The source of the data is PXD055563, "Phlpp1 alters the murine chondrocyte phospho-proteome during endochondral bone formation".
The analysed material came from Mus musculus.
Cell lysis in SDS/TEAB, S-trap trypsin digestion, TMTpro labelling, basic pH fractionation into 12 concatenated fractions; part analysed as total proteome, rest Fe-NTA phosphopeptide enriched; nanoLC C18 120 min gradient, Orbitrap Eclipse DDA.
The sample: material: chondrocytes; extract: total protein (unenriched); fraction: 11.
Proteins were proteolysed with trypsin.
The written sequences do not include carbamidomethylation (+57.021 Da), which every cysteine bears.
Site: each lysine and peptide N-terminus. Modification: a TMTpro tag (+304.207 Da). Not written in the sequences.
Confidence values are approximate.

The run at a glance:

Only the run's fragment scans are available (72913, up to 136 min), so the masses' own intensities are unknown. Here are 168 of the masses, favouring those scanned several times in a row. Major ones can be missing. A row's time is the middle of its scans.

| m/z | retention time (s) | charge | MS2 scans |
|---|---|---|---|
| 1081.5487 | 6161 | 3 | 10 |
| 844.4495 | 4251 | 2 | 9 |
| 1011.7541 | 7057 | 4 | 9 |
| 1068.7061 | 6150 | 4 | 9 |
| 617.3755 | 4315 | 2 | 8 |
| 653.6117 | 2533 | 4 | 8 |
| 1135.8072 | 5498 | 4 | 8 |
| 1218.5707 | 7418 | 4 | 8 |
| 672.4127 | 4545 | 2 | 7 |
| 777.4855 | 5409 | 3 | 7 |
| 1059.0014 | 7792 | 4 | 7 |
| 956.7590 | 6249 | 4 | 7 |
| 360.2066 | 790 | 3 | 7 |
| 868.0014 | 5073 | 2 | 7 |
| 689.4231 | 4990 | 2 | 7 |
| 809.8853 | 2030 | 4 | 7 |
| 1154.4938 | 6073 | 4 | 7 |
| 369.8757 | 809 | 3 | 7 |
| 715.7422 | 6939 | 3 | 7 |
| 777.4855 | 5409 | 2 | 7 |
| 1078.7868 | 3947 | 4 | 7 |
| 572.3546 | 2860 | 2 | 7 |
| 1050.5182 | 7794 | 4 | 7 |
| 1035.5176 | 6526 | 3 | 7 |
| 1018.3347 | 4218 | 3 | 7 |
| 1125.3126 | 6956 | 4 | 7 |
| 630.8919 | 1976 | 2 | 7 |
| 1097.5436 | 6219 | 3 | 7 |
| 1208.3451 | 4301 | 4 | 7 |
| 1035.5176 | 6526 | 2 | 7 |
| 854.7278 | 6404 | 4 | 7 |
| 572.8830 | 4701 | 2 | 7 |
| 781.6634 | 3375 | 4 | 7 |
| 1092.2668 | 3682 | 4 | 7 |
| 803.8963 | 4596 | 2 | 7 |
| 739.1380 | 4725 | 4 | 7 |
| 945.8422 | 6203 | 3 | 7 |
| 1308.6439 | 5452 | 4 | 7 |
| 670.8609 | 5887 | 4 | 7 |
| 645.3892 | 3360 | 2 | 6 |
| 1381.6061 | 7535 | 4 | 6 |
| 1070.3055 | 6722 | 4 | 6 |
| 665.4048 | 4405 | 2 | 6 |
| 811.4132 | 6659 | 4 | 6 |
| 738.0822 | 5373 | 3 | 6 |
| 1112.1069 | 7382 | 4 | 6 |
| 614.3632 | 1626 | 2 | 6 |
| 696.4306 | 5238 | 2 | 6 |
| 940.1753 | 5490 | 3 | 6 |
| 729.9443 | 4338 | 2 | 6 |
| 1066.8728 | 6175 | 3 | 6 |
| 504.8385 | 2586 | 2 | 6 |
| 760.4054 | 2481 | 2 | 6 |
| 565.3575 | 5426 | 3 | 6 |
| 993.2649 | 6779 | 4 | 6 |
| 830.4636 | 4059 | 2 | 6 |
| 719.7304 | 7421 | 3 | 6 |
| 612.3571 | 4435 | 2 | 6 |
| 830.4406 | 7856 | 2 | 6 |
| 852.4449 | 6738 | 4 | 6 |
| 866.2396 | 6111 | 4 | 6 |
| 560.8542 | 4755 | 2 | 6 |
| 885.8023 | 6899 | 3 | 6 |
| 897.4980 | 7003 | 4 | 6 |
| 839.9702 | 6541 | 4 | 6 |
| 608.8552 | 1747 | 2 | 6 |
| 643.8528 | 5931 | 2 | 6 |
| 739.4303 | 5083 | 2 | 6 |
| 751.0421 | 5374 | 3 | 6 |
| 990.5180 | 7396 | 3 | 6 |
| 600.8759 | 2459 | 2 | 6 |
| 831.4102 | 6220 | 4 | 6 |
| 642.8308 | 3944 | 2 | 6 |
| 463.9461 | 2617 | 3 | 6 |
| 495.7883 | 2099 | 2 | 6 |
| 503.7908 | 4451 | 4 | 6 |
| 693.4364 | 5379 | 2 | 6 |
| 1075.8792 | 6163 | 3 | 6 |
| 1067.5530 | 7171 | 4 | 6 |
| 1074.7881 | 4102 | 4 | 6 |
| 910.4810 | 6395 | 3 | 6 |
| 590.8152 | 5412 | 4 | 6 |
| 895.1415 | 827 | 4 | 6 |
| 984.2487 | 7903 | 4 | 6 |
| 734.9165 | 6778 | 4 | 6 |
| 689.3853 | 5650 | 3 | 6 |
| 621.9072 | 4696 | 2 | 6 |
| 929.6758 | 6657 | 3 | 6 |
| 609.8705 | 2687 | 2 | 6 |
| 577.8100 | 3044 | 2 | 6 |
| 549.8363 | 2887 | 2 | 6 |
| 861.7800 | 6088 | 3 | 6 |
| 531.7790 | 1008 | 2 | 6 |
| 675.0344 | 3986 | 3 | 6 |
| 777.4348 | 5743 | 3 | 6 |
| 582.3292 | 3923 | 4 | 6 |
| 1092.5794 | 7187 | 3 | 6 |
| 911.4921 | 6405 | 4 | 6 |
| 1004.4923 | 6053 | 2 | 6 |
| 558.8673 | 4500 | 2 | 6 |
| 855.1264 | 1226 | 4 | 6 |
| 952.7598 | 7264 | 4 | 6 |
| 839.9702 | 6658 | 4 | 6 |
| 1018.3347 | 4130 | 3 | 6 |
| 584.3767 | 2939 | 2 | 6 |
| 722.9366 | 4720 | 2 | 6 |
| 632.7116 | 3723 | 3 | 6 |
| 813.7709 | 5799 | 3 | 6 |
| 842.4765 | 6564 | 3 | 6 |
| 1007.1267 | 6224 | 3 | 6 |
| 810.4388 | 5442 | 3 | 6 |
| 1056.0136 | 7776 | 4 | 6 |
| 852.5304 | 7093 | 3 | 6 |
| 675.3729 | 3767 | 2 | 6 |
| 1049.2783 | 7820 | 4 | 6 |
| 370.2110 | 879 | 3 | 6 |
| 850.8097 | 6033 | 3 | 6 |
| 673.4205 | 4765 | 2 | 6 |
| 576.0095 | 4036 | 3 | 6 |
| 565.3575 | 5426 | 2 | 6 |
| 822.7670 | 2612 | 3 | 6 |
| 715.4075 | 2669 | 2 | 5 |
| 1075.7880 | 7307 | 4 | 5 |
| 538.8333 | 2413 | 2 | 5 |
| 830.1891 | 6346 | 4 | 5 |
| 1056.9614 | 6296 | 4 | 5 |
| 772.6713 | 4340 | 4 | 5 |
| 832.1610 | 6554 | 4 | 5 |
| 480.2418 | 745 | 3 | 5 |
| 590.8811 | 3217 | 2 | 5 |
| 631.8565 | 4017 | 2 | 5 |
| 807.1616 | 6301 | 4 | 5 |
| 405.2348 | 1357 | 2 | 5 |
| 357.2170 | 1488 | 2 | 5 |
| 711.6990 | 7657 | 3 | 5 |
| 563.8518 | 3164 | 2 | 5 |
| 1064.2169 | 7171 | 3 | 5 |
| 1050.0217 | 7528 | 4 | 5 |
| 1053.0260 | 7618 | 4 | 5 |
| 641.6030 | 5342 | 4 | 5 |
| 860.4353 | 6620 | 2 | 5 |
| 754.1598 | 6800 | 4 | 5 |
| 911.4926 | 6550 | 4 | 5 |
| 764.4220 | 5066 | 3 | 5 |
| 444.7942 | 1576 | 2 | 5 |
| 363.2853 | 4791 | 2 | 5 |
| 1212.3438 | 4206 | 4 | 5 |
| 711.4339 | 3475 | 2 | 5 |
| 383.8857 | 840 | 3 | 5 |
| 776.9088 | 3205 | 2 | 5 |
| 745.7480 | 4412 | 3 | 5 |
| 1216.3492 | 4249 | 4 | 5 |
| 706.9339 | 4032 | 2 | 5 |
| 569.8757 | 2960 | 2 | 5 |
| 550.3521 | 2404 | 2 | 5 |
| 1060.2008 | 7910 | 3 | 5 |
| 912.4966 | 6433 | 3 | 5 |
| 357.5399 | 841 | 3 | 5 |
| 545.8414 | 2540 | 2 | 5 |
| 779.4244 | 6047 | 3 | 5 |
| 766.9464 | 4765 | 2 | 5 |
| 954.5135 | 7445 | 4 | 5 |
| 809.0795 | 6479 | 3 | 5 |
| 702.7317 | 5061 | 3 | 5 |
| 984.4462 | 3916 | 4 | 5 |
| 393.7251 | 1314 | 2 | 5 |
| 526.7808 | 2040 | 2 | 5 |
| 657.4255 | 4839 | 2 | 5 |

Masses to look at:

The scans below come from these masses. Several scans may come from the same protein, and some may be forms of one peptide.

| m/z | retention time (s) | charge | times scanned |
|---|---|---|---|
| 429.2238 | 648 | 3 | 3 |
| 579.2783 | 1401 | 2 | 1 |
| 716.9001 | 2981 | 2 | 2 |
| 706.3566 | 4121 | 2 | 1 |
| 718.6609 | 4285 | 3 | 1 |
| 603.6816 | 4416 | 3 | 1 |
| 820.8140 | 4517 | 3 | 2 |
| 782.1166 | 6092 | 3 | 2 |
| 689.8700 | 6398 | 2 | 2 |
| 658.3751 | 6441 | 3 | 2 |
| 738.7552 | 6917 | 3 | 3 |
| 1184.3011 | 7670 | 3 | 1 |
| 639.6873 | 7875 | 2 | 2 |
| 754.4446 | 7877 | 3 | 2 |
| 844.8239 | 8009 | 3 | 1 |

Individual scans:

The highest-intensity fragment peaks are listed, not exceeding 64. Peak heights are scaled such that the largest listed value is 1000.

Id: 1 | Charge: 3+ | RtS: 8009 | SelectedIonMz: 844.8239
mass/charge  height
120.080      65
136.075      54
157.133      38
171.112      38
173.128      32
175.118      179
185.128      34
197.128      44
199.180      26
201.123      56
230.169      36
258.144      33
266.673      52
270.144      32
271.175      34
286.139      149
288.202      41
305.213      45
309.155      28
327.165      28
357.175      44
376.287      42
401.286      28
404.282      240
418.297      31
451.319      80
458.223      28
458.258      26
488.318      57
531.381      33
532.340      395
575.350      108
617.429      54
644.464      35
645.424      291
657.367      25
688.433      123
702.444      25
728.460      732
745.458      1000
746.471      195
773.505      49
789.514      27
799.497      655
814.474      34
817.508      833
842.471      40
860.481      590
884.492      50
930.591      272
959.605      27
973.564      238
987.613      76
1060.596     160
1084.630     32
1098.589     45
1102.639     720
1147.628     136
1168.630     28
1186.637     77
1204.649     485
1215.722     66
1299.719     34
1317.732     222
Ranked matches:
1. VQITAIGDILGSSIN(deam)GLSSLIR, 99%
Fragment ions: 745.46 is y7; 817.51 is b5; 728.46 is b4-H2O; 1102.64 is b8; 799.50 is b5-H2O; 860.48 is y8; 1204.65 is y12; 532.34 is b2; 645.42 is b3; 930.59 is b6; 404.28 is b1; 973.56 is y9; 1317.73 is y13; 746.47 is b4; 175.12 is y1; 1060.60 is y10; 286.14 is int. IGD; 1147.63 is y11; 688.43 is y6; 575.35 is y5; 1186.64 is y12-H2O; 987.61 is b7; 1215.72 is b9; 488.32 is y4; 201.12 is int. SI; 617.43 is a3; 305.21 is tag ion; 357.18 is int. AIGD; 376.29 is a1; 288.20 is y2; 842.47 is y8-H2O; 171.11 is int. IG; 157.13 is int. AI-CO; 185.13 is int. AI; 1299.72 is y13-H2O; 271.18 is y2-NH3; 258.14 is int. LGS; 1084.63 is b8-H2O; 173.13 is int. SI-CO; 401.29 is y3; 789.51 is a5

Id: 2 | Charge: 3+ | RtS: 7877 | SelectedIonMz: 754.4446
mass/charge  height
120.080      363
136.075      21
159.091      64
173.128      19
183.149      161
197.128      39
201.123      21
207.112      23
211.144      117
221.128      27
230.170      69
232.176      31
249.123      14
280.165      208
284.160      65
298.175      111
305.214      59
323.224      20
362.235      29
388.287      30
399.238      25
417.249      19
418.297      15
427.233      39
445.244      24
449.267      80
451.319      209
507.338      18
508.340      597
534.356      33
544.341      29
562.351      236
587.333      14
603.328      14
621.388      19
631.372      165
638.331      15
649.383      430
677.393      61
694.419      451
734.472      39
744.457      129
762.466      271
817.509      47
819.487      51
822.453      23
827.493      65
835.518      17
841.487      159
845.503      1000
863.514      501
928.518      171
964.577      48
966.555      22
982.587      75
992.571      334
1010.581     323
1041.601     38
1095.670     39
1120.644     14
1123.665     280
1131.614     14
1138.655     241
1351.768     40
Ranked matches:
1. GSLSLTFLPLSFWGK, 99%
Fragment ions: 845.50 is b6-H2O; 508.34 is y2; 863.51 is b6; 694.42 is y3; 649.38 is b4; 120.08 is F immonium; 992.57 is b7-H2O; 1010.58 is b7; 1123.67 is b8; 762.47 is b5; 1138.66 is y7; 562.35 is b3; 451.32 is y1; 280.17 is int. PLS-H2O; 928.52 is y5; 631.37 is b4-H2O; 183.15 is int. LP-CO; 841.49 is y4; 744.46 is b5-H2O; 211.14 is int. LP; 298.18 is int. PLS; 449.27 is b2; 982.59 is a7; 159.09 is W immonium; 677.39 is y3-NH3; 305.21 is tag ion; 1095.67 is a8; 734.47 is a5; 1041.60 is y6; 534.36 is a3; 544.34 is b3-H2O; 362.24 is b1; 221.13 is int. TF-CO; 445.24 is int. PLSF; 201.12 is int. SL; 621.39 is a4; 173.13 is int. SL-CO; 835.52 is a6; 249.12 is int. TF; 1120.64 is y7-H2O

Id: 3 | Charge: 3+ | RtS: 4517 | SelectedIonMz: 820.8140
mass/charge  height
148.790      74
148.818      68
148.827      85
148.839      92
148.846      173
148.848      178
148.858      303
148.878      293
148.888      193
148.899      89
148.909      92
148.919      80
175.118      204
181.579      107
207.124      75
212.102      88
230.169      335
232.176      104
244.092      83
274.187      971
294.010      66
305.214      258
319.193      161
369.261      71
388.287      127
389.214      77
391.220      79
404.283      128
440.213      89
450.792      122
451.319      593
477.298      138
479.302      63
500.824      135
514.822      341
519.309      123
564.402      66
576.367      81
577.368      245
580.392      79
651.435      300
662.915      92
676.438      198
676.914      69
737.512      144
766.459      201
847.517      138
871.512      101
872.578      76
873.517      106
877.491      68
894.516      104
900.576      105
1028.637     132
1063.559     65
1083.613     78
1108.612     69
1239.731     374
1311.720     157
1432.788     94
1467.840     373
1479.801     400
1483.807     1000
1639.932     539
Ranked matches:
1. KYQPNIDVQDSIK, 99%
Fragment ions: 451.32 is y1; 1239.73 is b5; 1467.84 is b7; 514.82 is b3^2; 651.44 is y3; 305.21 is tag ion; 766.46 is y4; 737.51 is b1; 1028.64 is b3; 450.79 is b2^2; 900.58 is b2; 894.52 is y5; 1432.79 is y10; 440.21 is int. PNID; 872.58 is a2; 369.26 is b1^2; 1108.61 is y7; 676.91 is b6^2; 877.49 is y5-NH3; 564.40 is y2

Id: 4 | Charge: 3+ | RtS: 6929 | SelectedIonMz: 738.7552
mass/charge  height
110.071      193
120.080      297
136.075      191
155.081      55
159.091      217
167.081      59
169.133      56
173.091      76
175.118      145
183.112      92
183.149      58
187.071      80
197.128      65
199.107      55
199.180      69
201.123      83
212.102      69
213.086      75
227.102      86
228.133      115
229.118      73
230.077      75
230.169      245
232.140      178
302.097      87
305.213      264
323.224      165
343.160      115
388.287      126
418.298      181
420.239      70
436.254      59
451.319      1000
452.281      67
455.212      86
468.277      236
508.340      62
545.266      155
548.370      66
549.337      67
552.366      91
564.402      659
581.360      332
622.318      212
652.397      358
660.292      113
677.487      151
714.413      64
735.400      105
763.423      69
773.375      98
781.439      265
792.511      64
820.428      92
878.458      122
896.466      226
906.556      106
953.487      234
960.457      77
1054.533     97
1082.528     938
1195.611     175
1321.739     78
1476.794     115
Ranked matches:
1. YIAEDGEIINDILK, 99%
Fragment ions: 451.32 is y1; 1082.53 is b7; 564.40 is y2; 652.40 is b3; 581.36 is b2; 781.44 is b4; 305.21 is tag ion; 468.28 is b1; 953.49 is b6; 896.47 is b5; 136.08 is Y immonium; 1195.61 is b8; 677.49 is y3; 878.46 is b5-H2O; 228.13 is int. IN; 343.16 is int. IND; 906.56 is y5; 1054.53 is a7; 302.10 is int. EDG; 201.12 is int. DI-CO; 187.07 is int. GE; 230.08 is int. ND; 229.12 is int. DI; 763.42 is b4-H2O; 792.51 is y4

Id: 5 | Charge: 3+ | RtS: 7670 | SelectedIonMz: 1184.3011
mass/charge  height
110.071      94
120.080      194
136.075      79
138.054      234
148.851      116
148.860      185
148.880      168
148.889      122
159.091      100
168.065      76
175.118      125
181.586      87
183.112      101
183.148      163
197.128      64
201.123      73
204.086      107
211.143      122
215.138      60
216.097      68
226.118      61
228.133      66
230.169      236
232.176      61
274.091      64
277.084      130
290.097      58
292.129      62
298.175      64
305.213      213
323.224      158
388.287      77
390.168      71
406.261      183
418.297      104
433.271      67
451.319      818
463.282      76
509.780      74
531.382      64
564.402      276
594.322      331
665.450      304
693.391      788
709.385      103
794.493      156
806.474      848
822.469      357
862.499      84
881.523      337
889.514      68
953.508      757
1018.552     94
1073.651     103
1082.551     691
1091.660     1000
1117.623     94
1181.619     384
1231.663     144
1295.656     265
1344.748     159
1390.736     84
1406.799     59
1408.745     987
Ranked matches:
1. TGMVLM(ox)EVNLLSGFSASSDSIPLSETLK, 98%
Fragment ions: 1091.66 is y7; 1408.75 is b10; 806.47 is b5; 451.32 is y1; 693.39 is b4; 953.51 is b6; 1082.55 is b7; 1181.62 is b8; 881.52 is y5; 594.32 is b3; 665.45 is y3; 564.40 is y2; 1295.66 is b9; 305.21 is tag ion; 120.08 is F immonium; 406.26 is b1; 183.15 is int. IP-CO; 1344.75 is b10-CH4SO; 794.49 is y4; 1231.66 is b9-CH4SO; 277.08 is int. M(ox)E; 211.14 is int. IP; 1073.65 is y7-H2O; 183.11 is int. LS-H2O; 1018.55 is b7-CH4SO; 1117.62 is b8-CH4SO; 1390.74 is b10-H2O; 463.28 is b2; 201.12 is int. LS; 390.17 is int. LM(ox)E; 889.51 is b6-CH4SO; 228.13 is int. NL; 197.13 is int. TL-H2O; 298.18 is int. SIP; 292.13 is int. SGF; 215.14 is int. TL; 1406.80 is y10; 290.10 is int. SSD

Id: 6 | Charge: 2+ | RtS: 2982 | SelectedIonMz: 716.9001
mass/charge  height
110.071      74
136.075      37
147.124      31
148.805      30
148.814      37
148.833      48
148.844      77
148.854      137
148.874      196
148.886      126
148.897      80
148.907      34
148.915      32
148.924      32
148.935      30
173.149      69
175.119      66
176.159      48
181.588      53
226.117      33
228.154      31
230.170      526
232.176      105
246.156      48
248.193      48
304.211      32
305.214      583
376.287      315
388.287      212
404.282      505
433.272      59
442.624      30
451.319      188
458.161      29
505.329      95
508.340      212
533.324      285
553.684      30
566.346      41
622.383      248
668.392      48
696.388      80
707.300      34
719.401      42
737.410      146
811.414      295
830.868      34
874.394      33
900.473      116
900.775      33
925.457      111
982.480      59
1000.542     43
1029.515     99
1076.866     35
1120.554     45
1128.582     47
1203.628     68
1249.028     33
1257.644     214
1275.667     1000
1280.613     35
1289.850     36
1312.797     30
Ranked matches:
1. VEYDNGK, 99%
Fragment ions: 305.21 is tag ion; 404.28 is b1; 376.29 is a1; 811.41 is b4; 533.32 is b2; 622.38 is y3; 508.34 is y2; 451.32 is y1; 737.41 is y4; 900.47 is y5; 925.46 is b5; 1029.52 is y6; 505.33 is a2; 696.39 is b3; 982.48 is b6; 668.39 is a3; 719.40 is y4-H2O; 136.08 is Y immonium

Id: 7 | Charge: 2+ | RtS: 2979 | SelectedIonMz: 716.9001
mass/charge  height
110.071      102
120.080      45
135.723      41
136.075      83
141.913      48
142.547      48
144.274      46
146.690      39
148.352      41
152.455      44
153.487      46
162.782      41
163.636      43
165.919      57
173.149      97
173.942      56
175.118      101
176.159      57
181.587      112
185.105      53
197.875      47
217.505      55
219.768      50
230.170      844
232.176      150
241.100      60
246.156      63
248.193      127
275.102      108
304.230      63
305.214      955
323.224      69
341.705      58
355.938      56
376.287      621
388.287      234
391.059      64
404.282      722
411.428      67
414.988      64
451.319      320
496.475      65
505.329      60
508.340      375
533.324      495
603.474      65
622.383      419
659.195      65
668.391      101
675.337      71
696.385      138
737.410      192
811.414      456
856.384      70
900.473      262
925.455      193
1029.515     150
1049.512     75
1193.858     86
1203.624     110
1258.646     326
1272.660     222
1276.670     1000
The same precursor as scan 6 and at about the same time. The peaks in common include that scan's b4, b5, y1, y2, y3, y4, y5 and y6.
Ranked matches:
1. VEYDNGK, 99%
Fragment ions: 305.21 is tag ion; 404.28 is b1; 376.29 is a1; 533.32 is b2; 811.41 is b4; 622.38 is y3; 508.34 is y2; 451.32 is y1; 900.47 is y5; 925.46 is b5; 737.41 is y4; 1029.52 is y6; 696.39 is b3; 668.39 is a3; 136.08 is Y immonium; 505.33 is a2

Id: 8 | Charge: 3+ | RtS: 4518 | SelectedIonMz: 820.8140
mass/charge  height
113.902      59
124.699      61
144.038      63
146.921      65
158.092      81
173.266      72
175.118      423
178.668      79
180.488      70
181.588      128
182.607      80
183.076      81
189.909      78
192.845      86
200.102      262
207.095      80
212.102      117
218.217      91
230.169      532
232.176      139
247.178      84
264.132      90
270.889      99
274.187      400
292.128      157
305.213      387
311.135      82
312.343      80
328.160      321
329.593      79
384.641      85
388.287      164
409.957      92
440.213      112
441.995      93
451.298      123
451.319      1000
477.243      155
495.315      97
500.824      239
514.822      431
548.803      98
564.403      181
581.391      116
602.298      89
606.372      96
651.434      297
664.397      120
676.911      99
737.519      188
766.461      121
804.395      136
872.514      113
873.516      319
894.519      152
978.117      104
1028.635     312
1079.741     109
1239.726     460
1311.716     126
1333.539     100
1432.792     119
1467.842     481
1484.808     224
The same precursor as scan 3 and at about the same time. The peaks in common include that scan's b6^2, b7, y1, y2, y3, y4, y5 and y10.
Ranked matches:
1. KYQPNIDVQDSIK, 99%
Fragment ions: 451.32 is y1; 1467.84 is b7; 1239.73 is b5; 514.82 is b3^2; 305.21 is tag ion; 1028.64 is b3; 651.43 is y3; 737.52 is b1; 564.40 is y2; 894.52 is y5; 766.46 is y4; 1432.79 is y10; 440.21 is int. PNID; 676.91 is b6^2

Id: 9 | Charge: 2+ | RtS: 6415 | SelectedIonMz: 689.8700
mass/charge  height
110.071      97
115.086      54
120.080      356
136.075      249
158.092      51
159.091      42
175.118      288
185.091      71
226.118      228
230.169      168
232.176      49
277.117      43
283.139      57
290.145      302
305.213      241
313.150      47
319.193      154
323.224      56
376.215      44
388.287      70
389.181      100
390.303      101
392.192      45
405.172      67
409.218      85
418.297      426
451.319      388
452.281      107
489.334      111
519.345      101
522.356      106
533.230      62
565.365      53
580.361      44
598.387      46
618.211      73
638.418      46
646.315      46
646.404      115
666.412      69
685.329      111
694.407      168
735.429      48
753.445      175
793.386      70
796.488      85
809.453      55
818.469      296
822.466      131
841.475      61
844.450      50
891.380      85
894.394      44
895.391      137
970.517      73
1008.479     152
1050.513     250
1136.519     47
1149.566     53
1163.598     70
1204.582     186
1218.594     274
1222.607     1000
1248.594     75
Ranked matches:
1. FLEFEFSR, 99%
Fragment ions: 120.08 is F immonium; 175.12 is y1; 305.21 is tag ion; 694.41 is b3; 685.33 is y5; 452.28 is b1; 409.22 is y3; 970.52 is b5; 666.41 is a3; 841.48 is b4; 565.37 is b2; 158.09 is y1-NH3; 392.19 is y3-NH3

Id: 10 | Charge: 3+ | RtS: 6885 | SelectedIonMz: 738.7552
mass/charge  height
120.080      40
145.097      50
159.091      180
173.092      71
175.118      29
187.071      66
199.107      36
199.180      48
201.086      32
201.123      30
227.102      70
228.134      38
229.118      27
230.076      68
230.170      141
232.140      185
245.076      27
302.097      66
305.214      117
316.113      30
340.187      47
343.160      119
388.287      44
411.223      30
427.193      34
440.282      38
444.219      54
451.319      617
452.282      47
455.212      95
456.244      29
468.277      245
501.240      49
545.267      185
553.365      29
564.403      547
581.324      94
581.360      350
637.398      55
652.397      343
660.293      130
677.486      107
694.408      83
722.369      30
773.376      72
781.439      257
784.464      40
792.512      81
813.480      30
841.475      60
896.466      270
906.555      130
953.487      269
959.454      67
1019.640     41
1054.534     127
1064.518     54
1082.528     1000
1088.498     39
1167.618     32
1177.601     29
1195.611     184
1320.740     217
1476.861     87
Same precursor as scan 4. The peaks in common include scan 4's b6, b7, b8, y1, y2, y3, y4 and y5.
Ranked matches:
1. YIAEDGEIINDILK, 99%
Fragment ions: 1082.53 is b7; 451.32 is y1; 564.40 is y2; 581.36 is b2; 652.40 is b3; 896.47 is b5; 953.49 is b6; 781.44 is b4; 468.28 is b1; 1195.61 is b8; 906.56 is y5; 1054.53 is a7; 343.16 is int. IND; 305.21 is tag ion; 677.49 is y3; 792.51 is y4; 173.09 is int. AE-CO; 230.08 is int. ND; 187.07 is int. GE; 302.10 is int. EDG; 1064.52 is b7-H2O; 1019.64 is y6; 440.28 is a1; 228.13 is int. IN; 201.09 is int. AE; 1167.62 is a8; 316.11 is int. AED; 201.12 is int. DI-CO; 1177.60 is b8-H2O; 553.37 is a2; 456.24 is int. IIND; 229.12 is int. DI; 245.08 is int. ED

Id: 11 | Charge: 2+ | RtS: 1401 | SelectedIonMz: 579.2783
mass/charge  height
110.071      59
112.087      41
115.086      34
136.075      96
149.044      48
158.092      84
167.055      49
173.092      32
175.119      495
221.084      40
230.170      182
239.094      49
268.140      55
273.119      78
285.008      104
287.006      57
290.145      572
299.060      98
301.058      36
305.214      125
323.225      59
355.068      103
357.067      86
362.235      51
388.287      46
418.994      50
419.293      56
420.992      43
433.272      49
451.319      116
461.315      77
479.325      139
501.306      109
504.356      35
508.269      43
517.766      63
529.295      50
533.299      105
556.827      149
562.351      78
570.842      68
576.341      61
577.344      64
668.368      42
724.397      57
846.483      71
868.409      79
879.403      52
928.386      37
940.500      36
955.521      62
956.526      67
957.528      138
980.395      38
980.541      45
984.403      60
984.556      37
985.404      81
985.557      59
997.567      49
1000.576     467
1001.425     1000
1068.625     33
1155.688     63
Ranked matches:
1. GGNYGDDR, 95%
Fragment ions: 290.15 is y2; 175.12 is y1; 305.21 is tag ion; 533.30 is b3; 136.08 is Y immonium; 158.09 is y1-NH3; 868.41 is b6; 273.12 is y2-NH3; 362.24 is b1; 112.09 is R-NH3 immonium

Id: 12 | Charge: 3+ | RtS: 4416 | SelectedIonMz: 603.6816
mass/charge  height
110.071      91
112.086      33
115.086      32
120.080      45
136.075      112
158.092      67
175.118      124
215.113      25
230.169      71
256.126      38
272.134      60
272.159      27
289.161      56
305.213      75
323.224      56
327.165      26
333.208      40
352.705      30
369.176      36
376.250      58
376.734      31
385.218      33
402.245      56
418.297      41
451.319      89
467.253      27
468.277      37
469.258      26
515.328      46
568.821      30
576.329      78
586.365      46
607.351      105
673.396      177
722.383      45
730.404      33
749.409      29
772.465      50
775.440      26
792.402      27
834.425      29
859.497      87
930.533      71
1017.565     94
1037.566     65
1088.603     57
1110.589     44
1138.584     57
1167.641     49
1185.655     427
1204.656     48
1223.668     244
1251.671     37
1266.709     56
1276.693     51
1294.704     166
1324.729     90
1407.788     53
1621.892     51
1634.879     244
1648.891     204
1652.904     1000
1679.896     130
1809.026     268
Ranked matches:
1. YRPASASVSALIGGR, 99%
Fragment ions: 1185.66 is y13; 1809.03 is prec; 1223.67 is b9; 673.40 is y7; 1294.70 is b10; 175.12 is y1; 136.08 is Y immonium; 607.35 is b2-NH3; 1017.57 is y11; 1324.73 is y14-NH3; 859.50 is y9; 305.21 is tag ion; 930.53 is y10; 158.09 is y1-NH3; 1037.57 is b7; 272.13 is y3-NH3; 1088.60 is y12; 289.16 is y3; 402.25 is y4; 1266.71 is a10; 1407.79 is b11; 1276.69 is b10-H2O; 772.47 is y8; 1167.64 is y13-H2O; 586.37 is y6; 515.33 is y5; 256.13 is int. PAS; 468.28 is b1; 385.22 is y4-NH3; 112.09 is R-NH3 immonium; 568.82 is b8^2; 352.71 is b3-NH3^2; 272.16 is int. SAL; 467.25 is b6-NH3^2; 775.44 is b4-NH3; 327.17 is int. PASA; 215.11 is y2-NH3

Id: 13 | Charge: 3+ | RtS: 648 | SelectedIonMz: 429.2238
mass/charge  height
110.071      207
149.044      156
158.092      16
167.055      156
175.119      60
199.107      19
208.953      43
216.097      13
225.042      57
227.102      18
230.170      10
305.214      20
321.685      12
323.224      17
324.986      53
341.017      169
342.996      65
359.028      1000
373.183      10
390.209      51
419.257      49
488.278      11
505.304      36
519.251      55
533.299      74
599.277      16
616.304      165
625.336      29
Ranked matches:
1. NNHPESQR, 99%
Fragment ions: 110.07 is H immonium; 616.30 is y5; 533.30 is b2; 175.12 is y1; 519.25 is y4; 390.21 is y3; 419.26 is b1; 505.30 is a2; 305.21 is tag ion; 158.09 is y1-NH3; 599.28 is y5-NH3; 373.18 is y3-NH3

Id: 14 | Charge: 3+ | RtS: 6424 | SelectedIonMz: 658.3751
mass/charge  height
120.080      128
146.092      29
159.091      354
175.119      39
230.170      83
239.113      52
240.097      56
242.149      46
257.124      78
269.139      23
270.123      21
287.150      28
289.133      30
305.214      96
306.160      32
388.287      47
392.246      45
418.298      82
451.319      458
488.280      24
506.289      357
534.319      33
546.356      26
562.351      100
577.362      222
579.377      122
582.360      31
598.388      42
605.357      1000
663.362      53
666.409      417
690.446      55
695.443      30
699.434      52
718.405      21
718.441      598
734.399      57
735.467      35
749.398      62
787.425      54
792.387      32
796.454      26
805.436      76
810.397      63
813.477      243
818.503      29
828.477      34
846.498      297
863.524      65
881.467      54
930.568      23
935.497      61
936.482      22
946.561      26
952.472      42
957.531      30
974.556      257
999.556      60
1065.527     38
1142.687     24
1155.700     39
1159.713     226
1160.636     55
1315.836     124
Ranked matches:
1. SNVIQQWFSQK, 99%
Fragment ions: 605.36 is b3; 718.44 is b4; 451.32 is y1; 666.41 is y3; 506.29 is b2; 159.09 is W immonium; 846.50 is b5; 974.56 is b6; 813.48 is y4; 577.36 is a3; 120.08 is F immonium; 579.38 is y2; 562.35 is y2-NH3; 305.21 is tag ion; 257.12 is int. QQ; 999.56 is y5; 690.45 is a4; 1160.64 is b7; 242.15 is int. IQ; 392.25 is b1; 957.53 is b6-NH3; 818.50 is a5; 946.56 is a6; 796.45 is y4-NH3; 488.28 is b2-H2O

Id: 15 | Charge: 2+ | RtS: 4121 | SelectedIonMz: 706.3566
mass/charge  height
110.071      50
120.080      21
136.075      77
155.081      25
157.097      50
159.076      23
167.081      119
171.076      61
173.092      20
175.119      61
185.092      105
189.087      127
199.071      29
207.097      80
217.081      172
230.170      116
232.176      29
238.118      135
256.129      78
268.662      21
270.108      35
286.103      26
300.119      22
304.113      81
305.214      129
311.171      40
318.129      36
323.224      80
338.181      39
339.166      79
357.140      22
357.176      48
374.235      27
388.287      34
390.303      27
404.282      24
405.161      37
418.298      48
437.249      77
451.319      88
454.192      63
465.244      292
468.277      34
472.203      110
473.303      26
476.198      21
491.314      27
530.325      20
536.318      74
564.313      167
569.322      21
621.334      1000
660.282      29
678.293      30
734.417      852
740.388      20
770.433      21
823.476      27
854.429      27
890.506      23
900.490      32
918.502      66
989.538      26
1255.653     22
Ranked matches:
1. CVGLPSATDTS, 99%
Fragment ions: 621.33 is b3; 734.42 is b4; 465.24 is b1; 217.08 is int. TD; 564.31 is b2; 238.12 is int. PSA-H2O; 305.21 is tag ion; 189.09 is y2-H2O; 167.08 is int. PS-H2O; 472.20 is int. PSATD; 185.09 is int. PS; 304.11 is y3-H2O; 207.10 is y2; 256.13 is int. PSA; 437.25 is a1; 536.32 is a2; 918.50 is b6; 157.10 is int. VG; 357.18 is int. PSAT; 405.16 is y4-H2O; 318.13 is int. TDT; 900.49 is b6-H2O; 678.29 is y7; 199.07 is int. TD-H2O; 660.28 is y7-H2O; 989.54 is b7; 155.08 is int. AT-H2O; 159.08 is int. SA; 890.51 is a6; 300.12 is int. TDT-H2O; 476.20 is y5-H2O; 173.09 is int. AT

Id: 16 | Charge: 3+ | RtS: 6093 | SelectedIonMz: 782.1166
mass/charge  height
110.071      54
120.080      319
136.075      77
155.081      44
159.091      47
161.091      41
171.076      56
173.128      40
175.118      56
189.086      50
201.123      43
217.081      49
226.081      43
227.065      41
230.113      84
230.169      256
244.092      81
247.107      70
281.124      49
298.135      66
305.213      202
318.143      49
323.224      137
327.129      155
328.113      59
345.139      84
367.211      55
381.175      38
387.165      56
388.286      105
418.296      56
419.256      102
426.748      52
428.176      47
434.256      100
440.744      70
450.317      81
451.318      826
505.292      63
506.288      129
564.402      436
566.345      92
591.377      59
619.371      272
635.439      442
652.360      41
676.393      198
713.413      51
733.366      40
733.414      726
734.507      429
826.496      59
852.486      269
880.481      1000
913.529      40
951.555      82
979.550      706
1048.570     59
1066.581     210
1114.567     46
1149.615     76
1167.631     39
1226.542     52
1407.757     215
Ranked matches:
1. NSLGGFVSTQDTVVALK, 99%
Fragment ions: 880.48 is b6; 451.32 is y1; 733.41 is b5; 979.55 is b7; 635.44 is y3; 564.40 is y2; 734.51 is y4; 120.08 is F immonium; 619.37 is b3; 852.49 is a6; 1066.58 is b8; 305.21 is tag ion; 676.39 is b4; 327.13 is int. TQD-H2O; 506.29 is b2; 419.26 is b1; 345.14 is int. TQD; 230.11 is int. TQ; 951.56 is a7; 244.09 is int. QD; 1149.62 is b9-H2O; 591.38 is a3; 1048.57 is b8-H2O; 171.08 is int. ST-H2O; 189.09 is int. ST; 217.08 is int. DT; 201.12 is int. SL; 161.09 is int. ST-CO; 173.13 is int. SL-CO; 1167.63 is b9
Looks chimeric with: EAFSLFDK, 2+, precursor 782.95. Ions: 505.29 is b2; 566.35 is y2; 652.36 is b3; 713.41 is y3; 826.50 is y4; 913.53 is y5; 1114.57 is b7

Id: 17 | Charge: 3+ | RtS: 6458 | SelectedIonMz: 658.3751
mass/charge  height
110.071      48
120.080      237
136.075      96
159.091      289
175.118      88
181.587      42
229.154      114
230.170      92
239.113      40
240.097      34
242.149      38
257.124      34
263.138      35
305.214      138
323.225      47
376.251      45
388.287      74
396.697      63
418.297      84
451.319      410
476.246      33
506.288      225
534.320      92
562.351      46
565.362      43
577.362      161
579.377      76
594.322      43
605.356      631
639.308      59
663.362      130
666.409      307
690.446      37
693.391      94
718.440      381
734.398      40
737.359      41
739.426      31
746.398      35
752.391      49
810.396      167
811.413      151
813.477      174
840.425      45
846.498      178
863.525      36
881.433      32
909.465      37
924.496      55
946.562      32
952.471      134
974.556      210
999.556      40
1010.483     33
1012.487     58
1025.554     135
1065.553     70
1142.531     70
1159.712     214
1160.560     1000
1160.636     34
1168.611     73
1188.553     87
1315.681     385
Same precursor as scan 14. The peaks in common include scan 14's b5, b6, b7, y1, y2, y3, y4 and y5.
Ranked matches:
1. SNVIQQWFSQK, 99%
Fragment ions: 605.36 is b3; 451.32 is y1; 718.44 is b4; 666.41 is y3; 159.09 is W immonium; 120.08 is F immonium; 506.29 is b2; 974.56 is b6; 846.50 is b5; 813.48 is y4; 577.36 is a3; 305.21 is tag ion; 579.38 is y2; 562.35 is y2-NH3; 999.56 is y5; 242.15 is int. IQ; 690.45 is a4; 257.12 is int. QQ; 1160.64 is b7; 946.56 is a6

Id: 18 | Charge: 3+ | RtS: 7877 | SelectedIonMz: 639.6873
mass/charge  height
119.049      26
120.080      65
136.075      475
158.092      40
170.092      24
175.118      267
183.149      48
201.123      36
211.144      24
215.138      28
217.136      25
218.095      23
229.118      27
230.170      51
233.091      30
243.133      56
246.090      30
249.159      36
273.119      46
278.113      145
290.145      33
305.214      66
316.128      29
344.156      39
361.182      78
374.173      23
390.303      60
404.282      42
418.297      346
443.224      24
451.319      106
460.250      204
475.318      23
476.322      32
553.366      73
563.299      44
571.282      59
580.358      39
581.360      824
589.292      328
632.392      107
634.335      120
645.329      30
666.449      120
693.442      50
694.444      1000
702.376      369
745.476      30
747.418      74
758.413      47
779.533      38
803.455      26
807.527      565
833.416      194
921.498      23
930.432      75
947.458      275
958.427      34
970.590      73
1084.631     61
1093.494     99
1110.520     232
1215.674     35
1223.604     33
Ranked matches:
1. LYIIYNMLEVADR, 99%
Fragment ions: 694.44 is b3; 581.36 is b2; 807.53 is b4; 136.08 is Y immonium; 702.38 is y6; 418.30 is b1; 589.29 is y5; 947.46 is y8; 175.12 is y1; 1110.52 is y9; 460.25 is y4; 833.42 is y7; 278.11 is int. YN; 666.45 is a3; 1093.49 is y9-NH3; 361.18 is y3; 930.43 is y8-NH3; 970.59 is b5; 553.37 is a2; 305.21 is tag ion; 1084.63 is b6; 390.30 is a1; 571.28 is y5-H2O; 243.13 is int. LE; 273.12 is y2-NH3; 158.09 is y1-NH3; 344.16 is y3-NH3; 779.53 is a4; 201.12 is int. EV-CO; 1215.67 is b7; 1223.60 is y10; 290.15 is y2; 246.09 is int. NM; 215.14 is int. LE-CO; 229.12 is int. EV; 443.22 is y4-NH3; 218.10 is int. NM-CO; 374.17 is int. MLE

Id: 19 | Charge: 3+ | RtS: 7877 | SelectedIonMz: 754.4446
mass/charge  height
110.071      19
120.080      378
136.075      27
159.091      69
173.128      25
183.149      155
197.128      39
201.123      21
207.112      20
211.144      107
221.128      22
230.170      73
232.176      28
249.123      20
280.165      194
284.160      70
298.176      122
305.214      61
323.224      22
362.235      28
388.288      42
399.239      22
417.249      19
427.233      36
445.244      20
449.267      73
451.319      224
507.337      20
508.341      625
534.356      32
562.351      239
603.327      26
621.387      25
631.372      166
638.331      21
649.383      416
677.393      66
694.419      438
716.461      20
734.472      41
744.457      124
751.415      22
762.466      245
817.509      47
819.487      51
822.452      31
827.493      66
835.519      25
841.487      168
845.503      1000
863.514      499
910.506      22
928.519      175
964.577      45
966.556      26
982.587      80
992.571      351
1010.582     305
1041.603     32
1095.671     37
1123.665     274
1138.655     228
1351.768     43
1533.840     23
The same precursor as scan 2 and at about the same time. Shared peaks include that scan's b8, y1, y2, y3, y4, y5, y6 and y7.
Ranked matches:
1. GSLSLTFLPLSFWGK, 99%
Fragment ions: 845.50 is b6-H2O; 508.34 is y2; 863.51 is b6; 694.42 is y3; 649.38 is b4; 120.08 is F immonium; 992.57 is b7-H2O; 1010.58 is b7; 1123.67 is b8; 762.47 is b5; 562.35 is b3; 1138.66 is y7; 451.32 is y1; 280.17 is int. PLS-H2O; 928.52 is y5; 841.49 is y4; 631.37 is b4-H2O; 183.15 is int. LP-CO; 744.46 is b5-H2O; 298.18 is int. PLS; 211.14 is int. LP; 982.59 is a7; 449.27 is b2; 159.09 is W immonium; 677.39 is y3-NH3; 305.21 is tag ion; 734.47 is a5; 1095.67 is a8; 534.36 is a3; 1041.60 is y6; 362.24 is b1; 835.52 is a6; 621.39 is a4; 173.13 is int. SL-CO; 910.51 is y5-H2O; 221.13 is int. TF-CO; 201.12 is int. SL; 445.24 is int. PLSF; 249.12 is int. TF

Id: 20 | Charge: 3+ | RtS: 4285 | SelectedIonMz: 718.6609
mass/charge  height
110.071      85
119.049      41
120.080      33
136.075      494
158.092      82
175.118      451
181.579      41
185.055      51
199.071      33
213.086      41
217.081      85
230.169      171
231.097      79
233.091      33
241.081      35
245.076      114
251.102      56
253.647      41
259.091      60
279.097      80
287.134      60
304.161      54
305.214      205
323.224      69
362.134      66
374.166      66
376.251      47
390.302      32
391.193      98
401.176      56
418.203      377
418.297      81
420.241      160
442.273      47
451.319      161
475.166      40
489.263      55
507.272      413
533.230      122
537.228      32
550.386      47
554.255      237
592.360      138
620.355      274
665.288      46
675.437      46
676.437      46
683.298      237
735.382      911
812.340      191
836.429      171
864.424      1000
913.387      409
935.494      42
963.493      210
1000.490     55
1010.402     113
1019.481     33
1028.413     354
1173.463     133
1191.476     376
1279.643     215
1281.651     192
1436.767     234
Ranked matches:
1. DSIDEVYDTEEYSER, 99%
Fragment ions: 864.42 is b5; 735.38 is b4; 136.08 is Y immonium; 175.12 is y1; 507.27 is b2; 913.39 is y7; 1191.48 is y9; 1028.41 is y8; 620.36 is b3; 683.30 is y5; 554.26 is y4; 963.49 is b6; 305.21 is tag ion; 812.34 is y6; 836.43 is a5; 420.24 is b1; 592.36 is a3; 1173.46 is y9-H2O; 245.08 is int. DE; 1010.40 is y8-H2O; 391.19 is y3; 217.08 is int. DT; 158.09 is y1-NH3; 279.10 is int. YD; 231.10 is int. TE; 374.17 is y3-NH3; 259.09 is int. EE; 287.13 is y2-NH3; 251.10 is int. YS; 489.26 is b2-H2O; 304.16 is y2; 665.29 is y5-H2O; 935.49 is a6; 213.09 is int. TE-H2O; 475.17 is int. DTEE; 241.08 is int. EE-H2O; 233.09 is int. YS-H2O; 199.07 is int. DT-H2O; 537.23 is y4-NH3

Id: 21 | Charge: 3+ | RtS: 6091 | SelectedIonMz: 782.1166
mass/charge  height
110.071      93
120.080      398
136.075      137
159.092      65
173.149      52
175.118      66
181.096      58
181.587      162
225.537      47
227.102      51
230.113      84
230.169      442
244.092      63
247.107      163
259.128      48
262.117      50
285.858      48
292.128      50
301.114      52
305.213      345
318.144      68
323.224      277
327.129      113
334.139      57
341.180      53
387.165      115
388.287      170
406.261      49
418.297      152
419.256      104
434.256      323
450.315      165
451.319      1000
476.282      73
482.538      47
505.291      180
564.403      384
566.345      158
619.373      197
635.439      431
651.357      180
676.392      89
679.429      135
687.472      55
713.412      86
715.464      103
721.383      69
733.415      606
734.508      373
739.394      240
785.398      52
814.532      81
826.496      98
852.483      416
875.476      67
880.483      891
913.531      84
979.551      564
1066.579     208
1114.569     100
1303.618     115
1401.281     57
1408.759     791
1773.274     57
The same precursor as scan 16 and at about the same time. Recurring here: that scan's b5, b6, b7, b8, y1, y2, y3 and y4.
Ranked matches:
1. NSLGGFVSTQDTVVALK, 99%
Fragment ions: 451.32 is y1; 880.48 is b6; 733.42 is b5; 979.55 is b7; 635.44 is y3; 852.48 is a6; 120.08 is F immonium; 564.40 is y2; 734.51 is y4; 305.21 is tag ion; 1066.58 is b8; 619.37 is b3; 419.26 is b1; 676.39 is b4; 230.11 is int. TQ; 244.09 is int. QD; 262.12 is int. GGF
Looks chimeric with: EAFSLFDK, 2+, precursor 782.95. Ions: 505.29 is b2; 566.35 is y2; 713.41 is y3; 739.39 is b4; 826.50 is y4; 913.53 is y5; 1114.57 is b7

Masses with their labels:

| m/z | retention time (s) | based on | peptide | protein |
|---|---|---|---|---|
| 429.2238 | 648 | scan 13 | NNHPESQR | Cd109 |
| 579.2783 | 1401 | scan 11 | GGNYGDDR | Fus |
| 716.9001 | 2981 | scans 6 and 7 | VEYDNGK | Cd109 |
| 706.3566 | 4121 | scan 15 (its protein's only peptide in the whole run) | CVGLPSATDTS | Tmx1 (rests on one peptide) |
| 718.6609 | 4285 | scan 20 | DSIDEVYDTEEYSER | Cd109 |
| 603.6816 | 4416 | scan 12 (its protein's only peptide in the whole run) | YRPASASVSALIGGR | Crk (rests on one peptide) |
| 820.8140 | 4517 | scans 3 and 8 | KYQPNIDVQDSIK | Cd109 |
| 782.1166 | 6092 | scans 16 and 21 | NSLGGFVSTQDTVVALK | Cd109 |
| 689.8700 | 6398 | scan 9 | FLEFEFSR | Cd109 |
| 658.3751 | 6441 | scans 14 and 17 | SNVIQQWFSQK | Cd109 |
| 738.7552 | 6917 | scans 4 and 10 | YIAEDGEIINDILK | Cd109 |
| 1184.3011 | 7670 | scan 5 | TGMVLM(ox)EVNLLSGFSASSDSIPLSETLK | Cd109 |
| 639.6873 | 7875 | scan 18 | LYIIYNMLEVADR | Tapt1 |
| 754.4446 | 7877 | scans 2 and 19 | GSLSLTFLPLSFWGK | Cd109 |
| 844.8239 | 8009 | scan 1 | VQITAIGDILGSSIN(deam)GLSSLIR | Cd109 |

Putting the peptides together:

- Scans 1, 2, 3, 4, 5, 6, 7, 8, 9, 10, 13, 14, 16, 17, 19, 20 and 21: 11 peptides of CD109 antigen (Cd109, Q8R422). These scans cover residues 172-182, 261-275, 403-410, 537-550, 651-665, 897-918, 1063-1083, 1174-1190, 1311-1338 and 1340-1346 of its 1442 residues.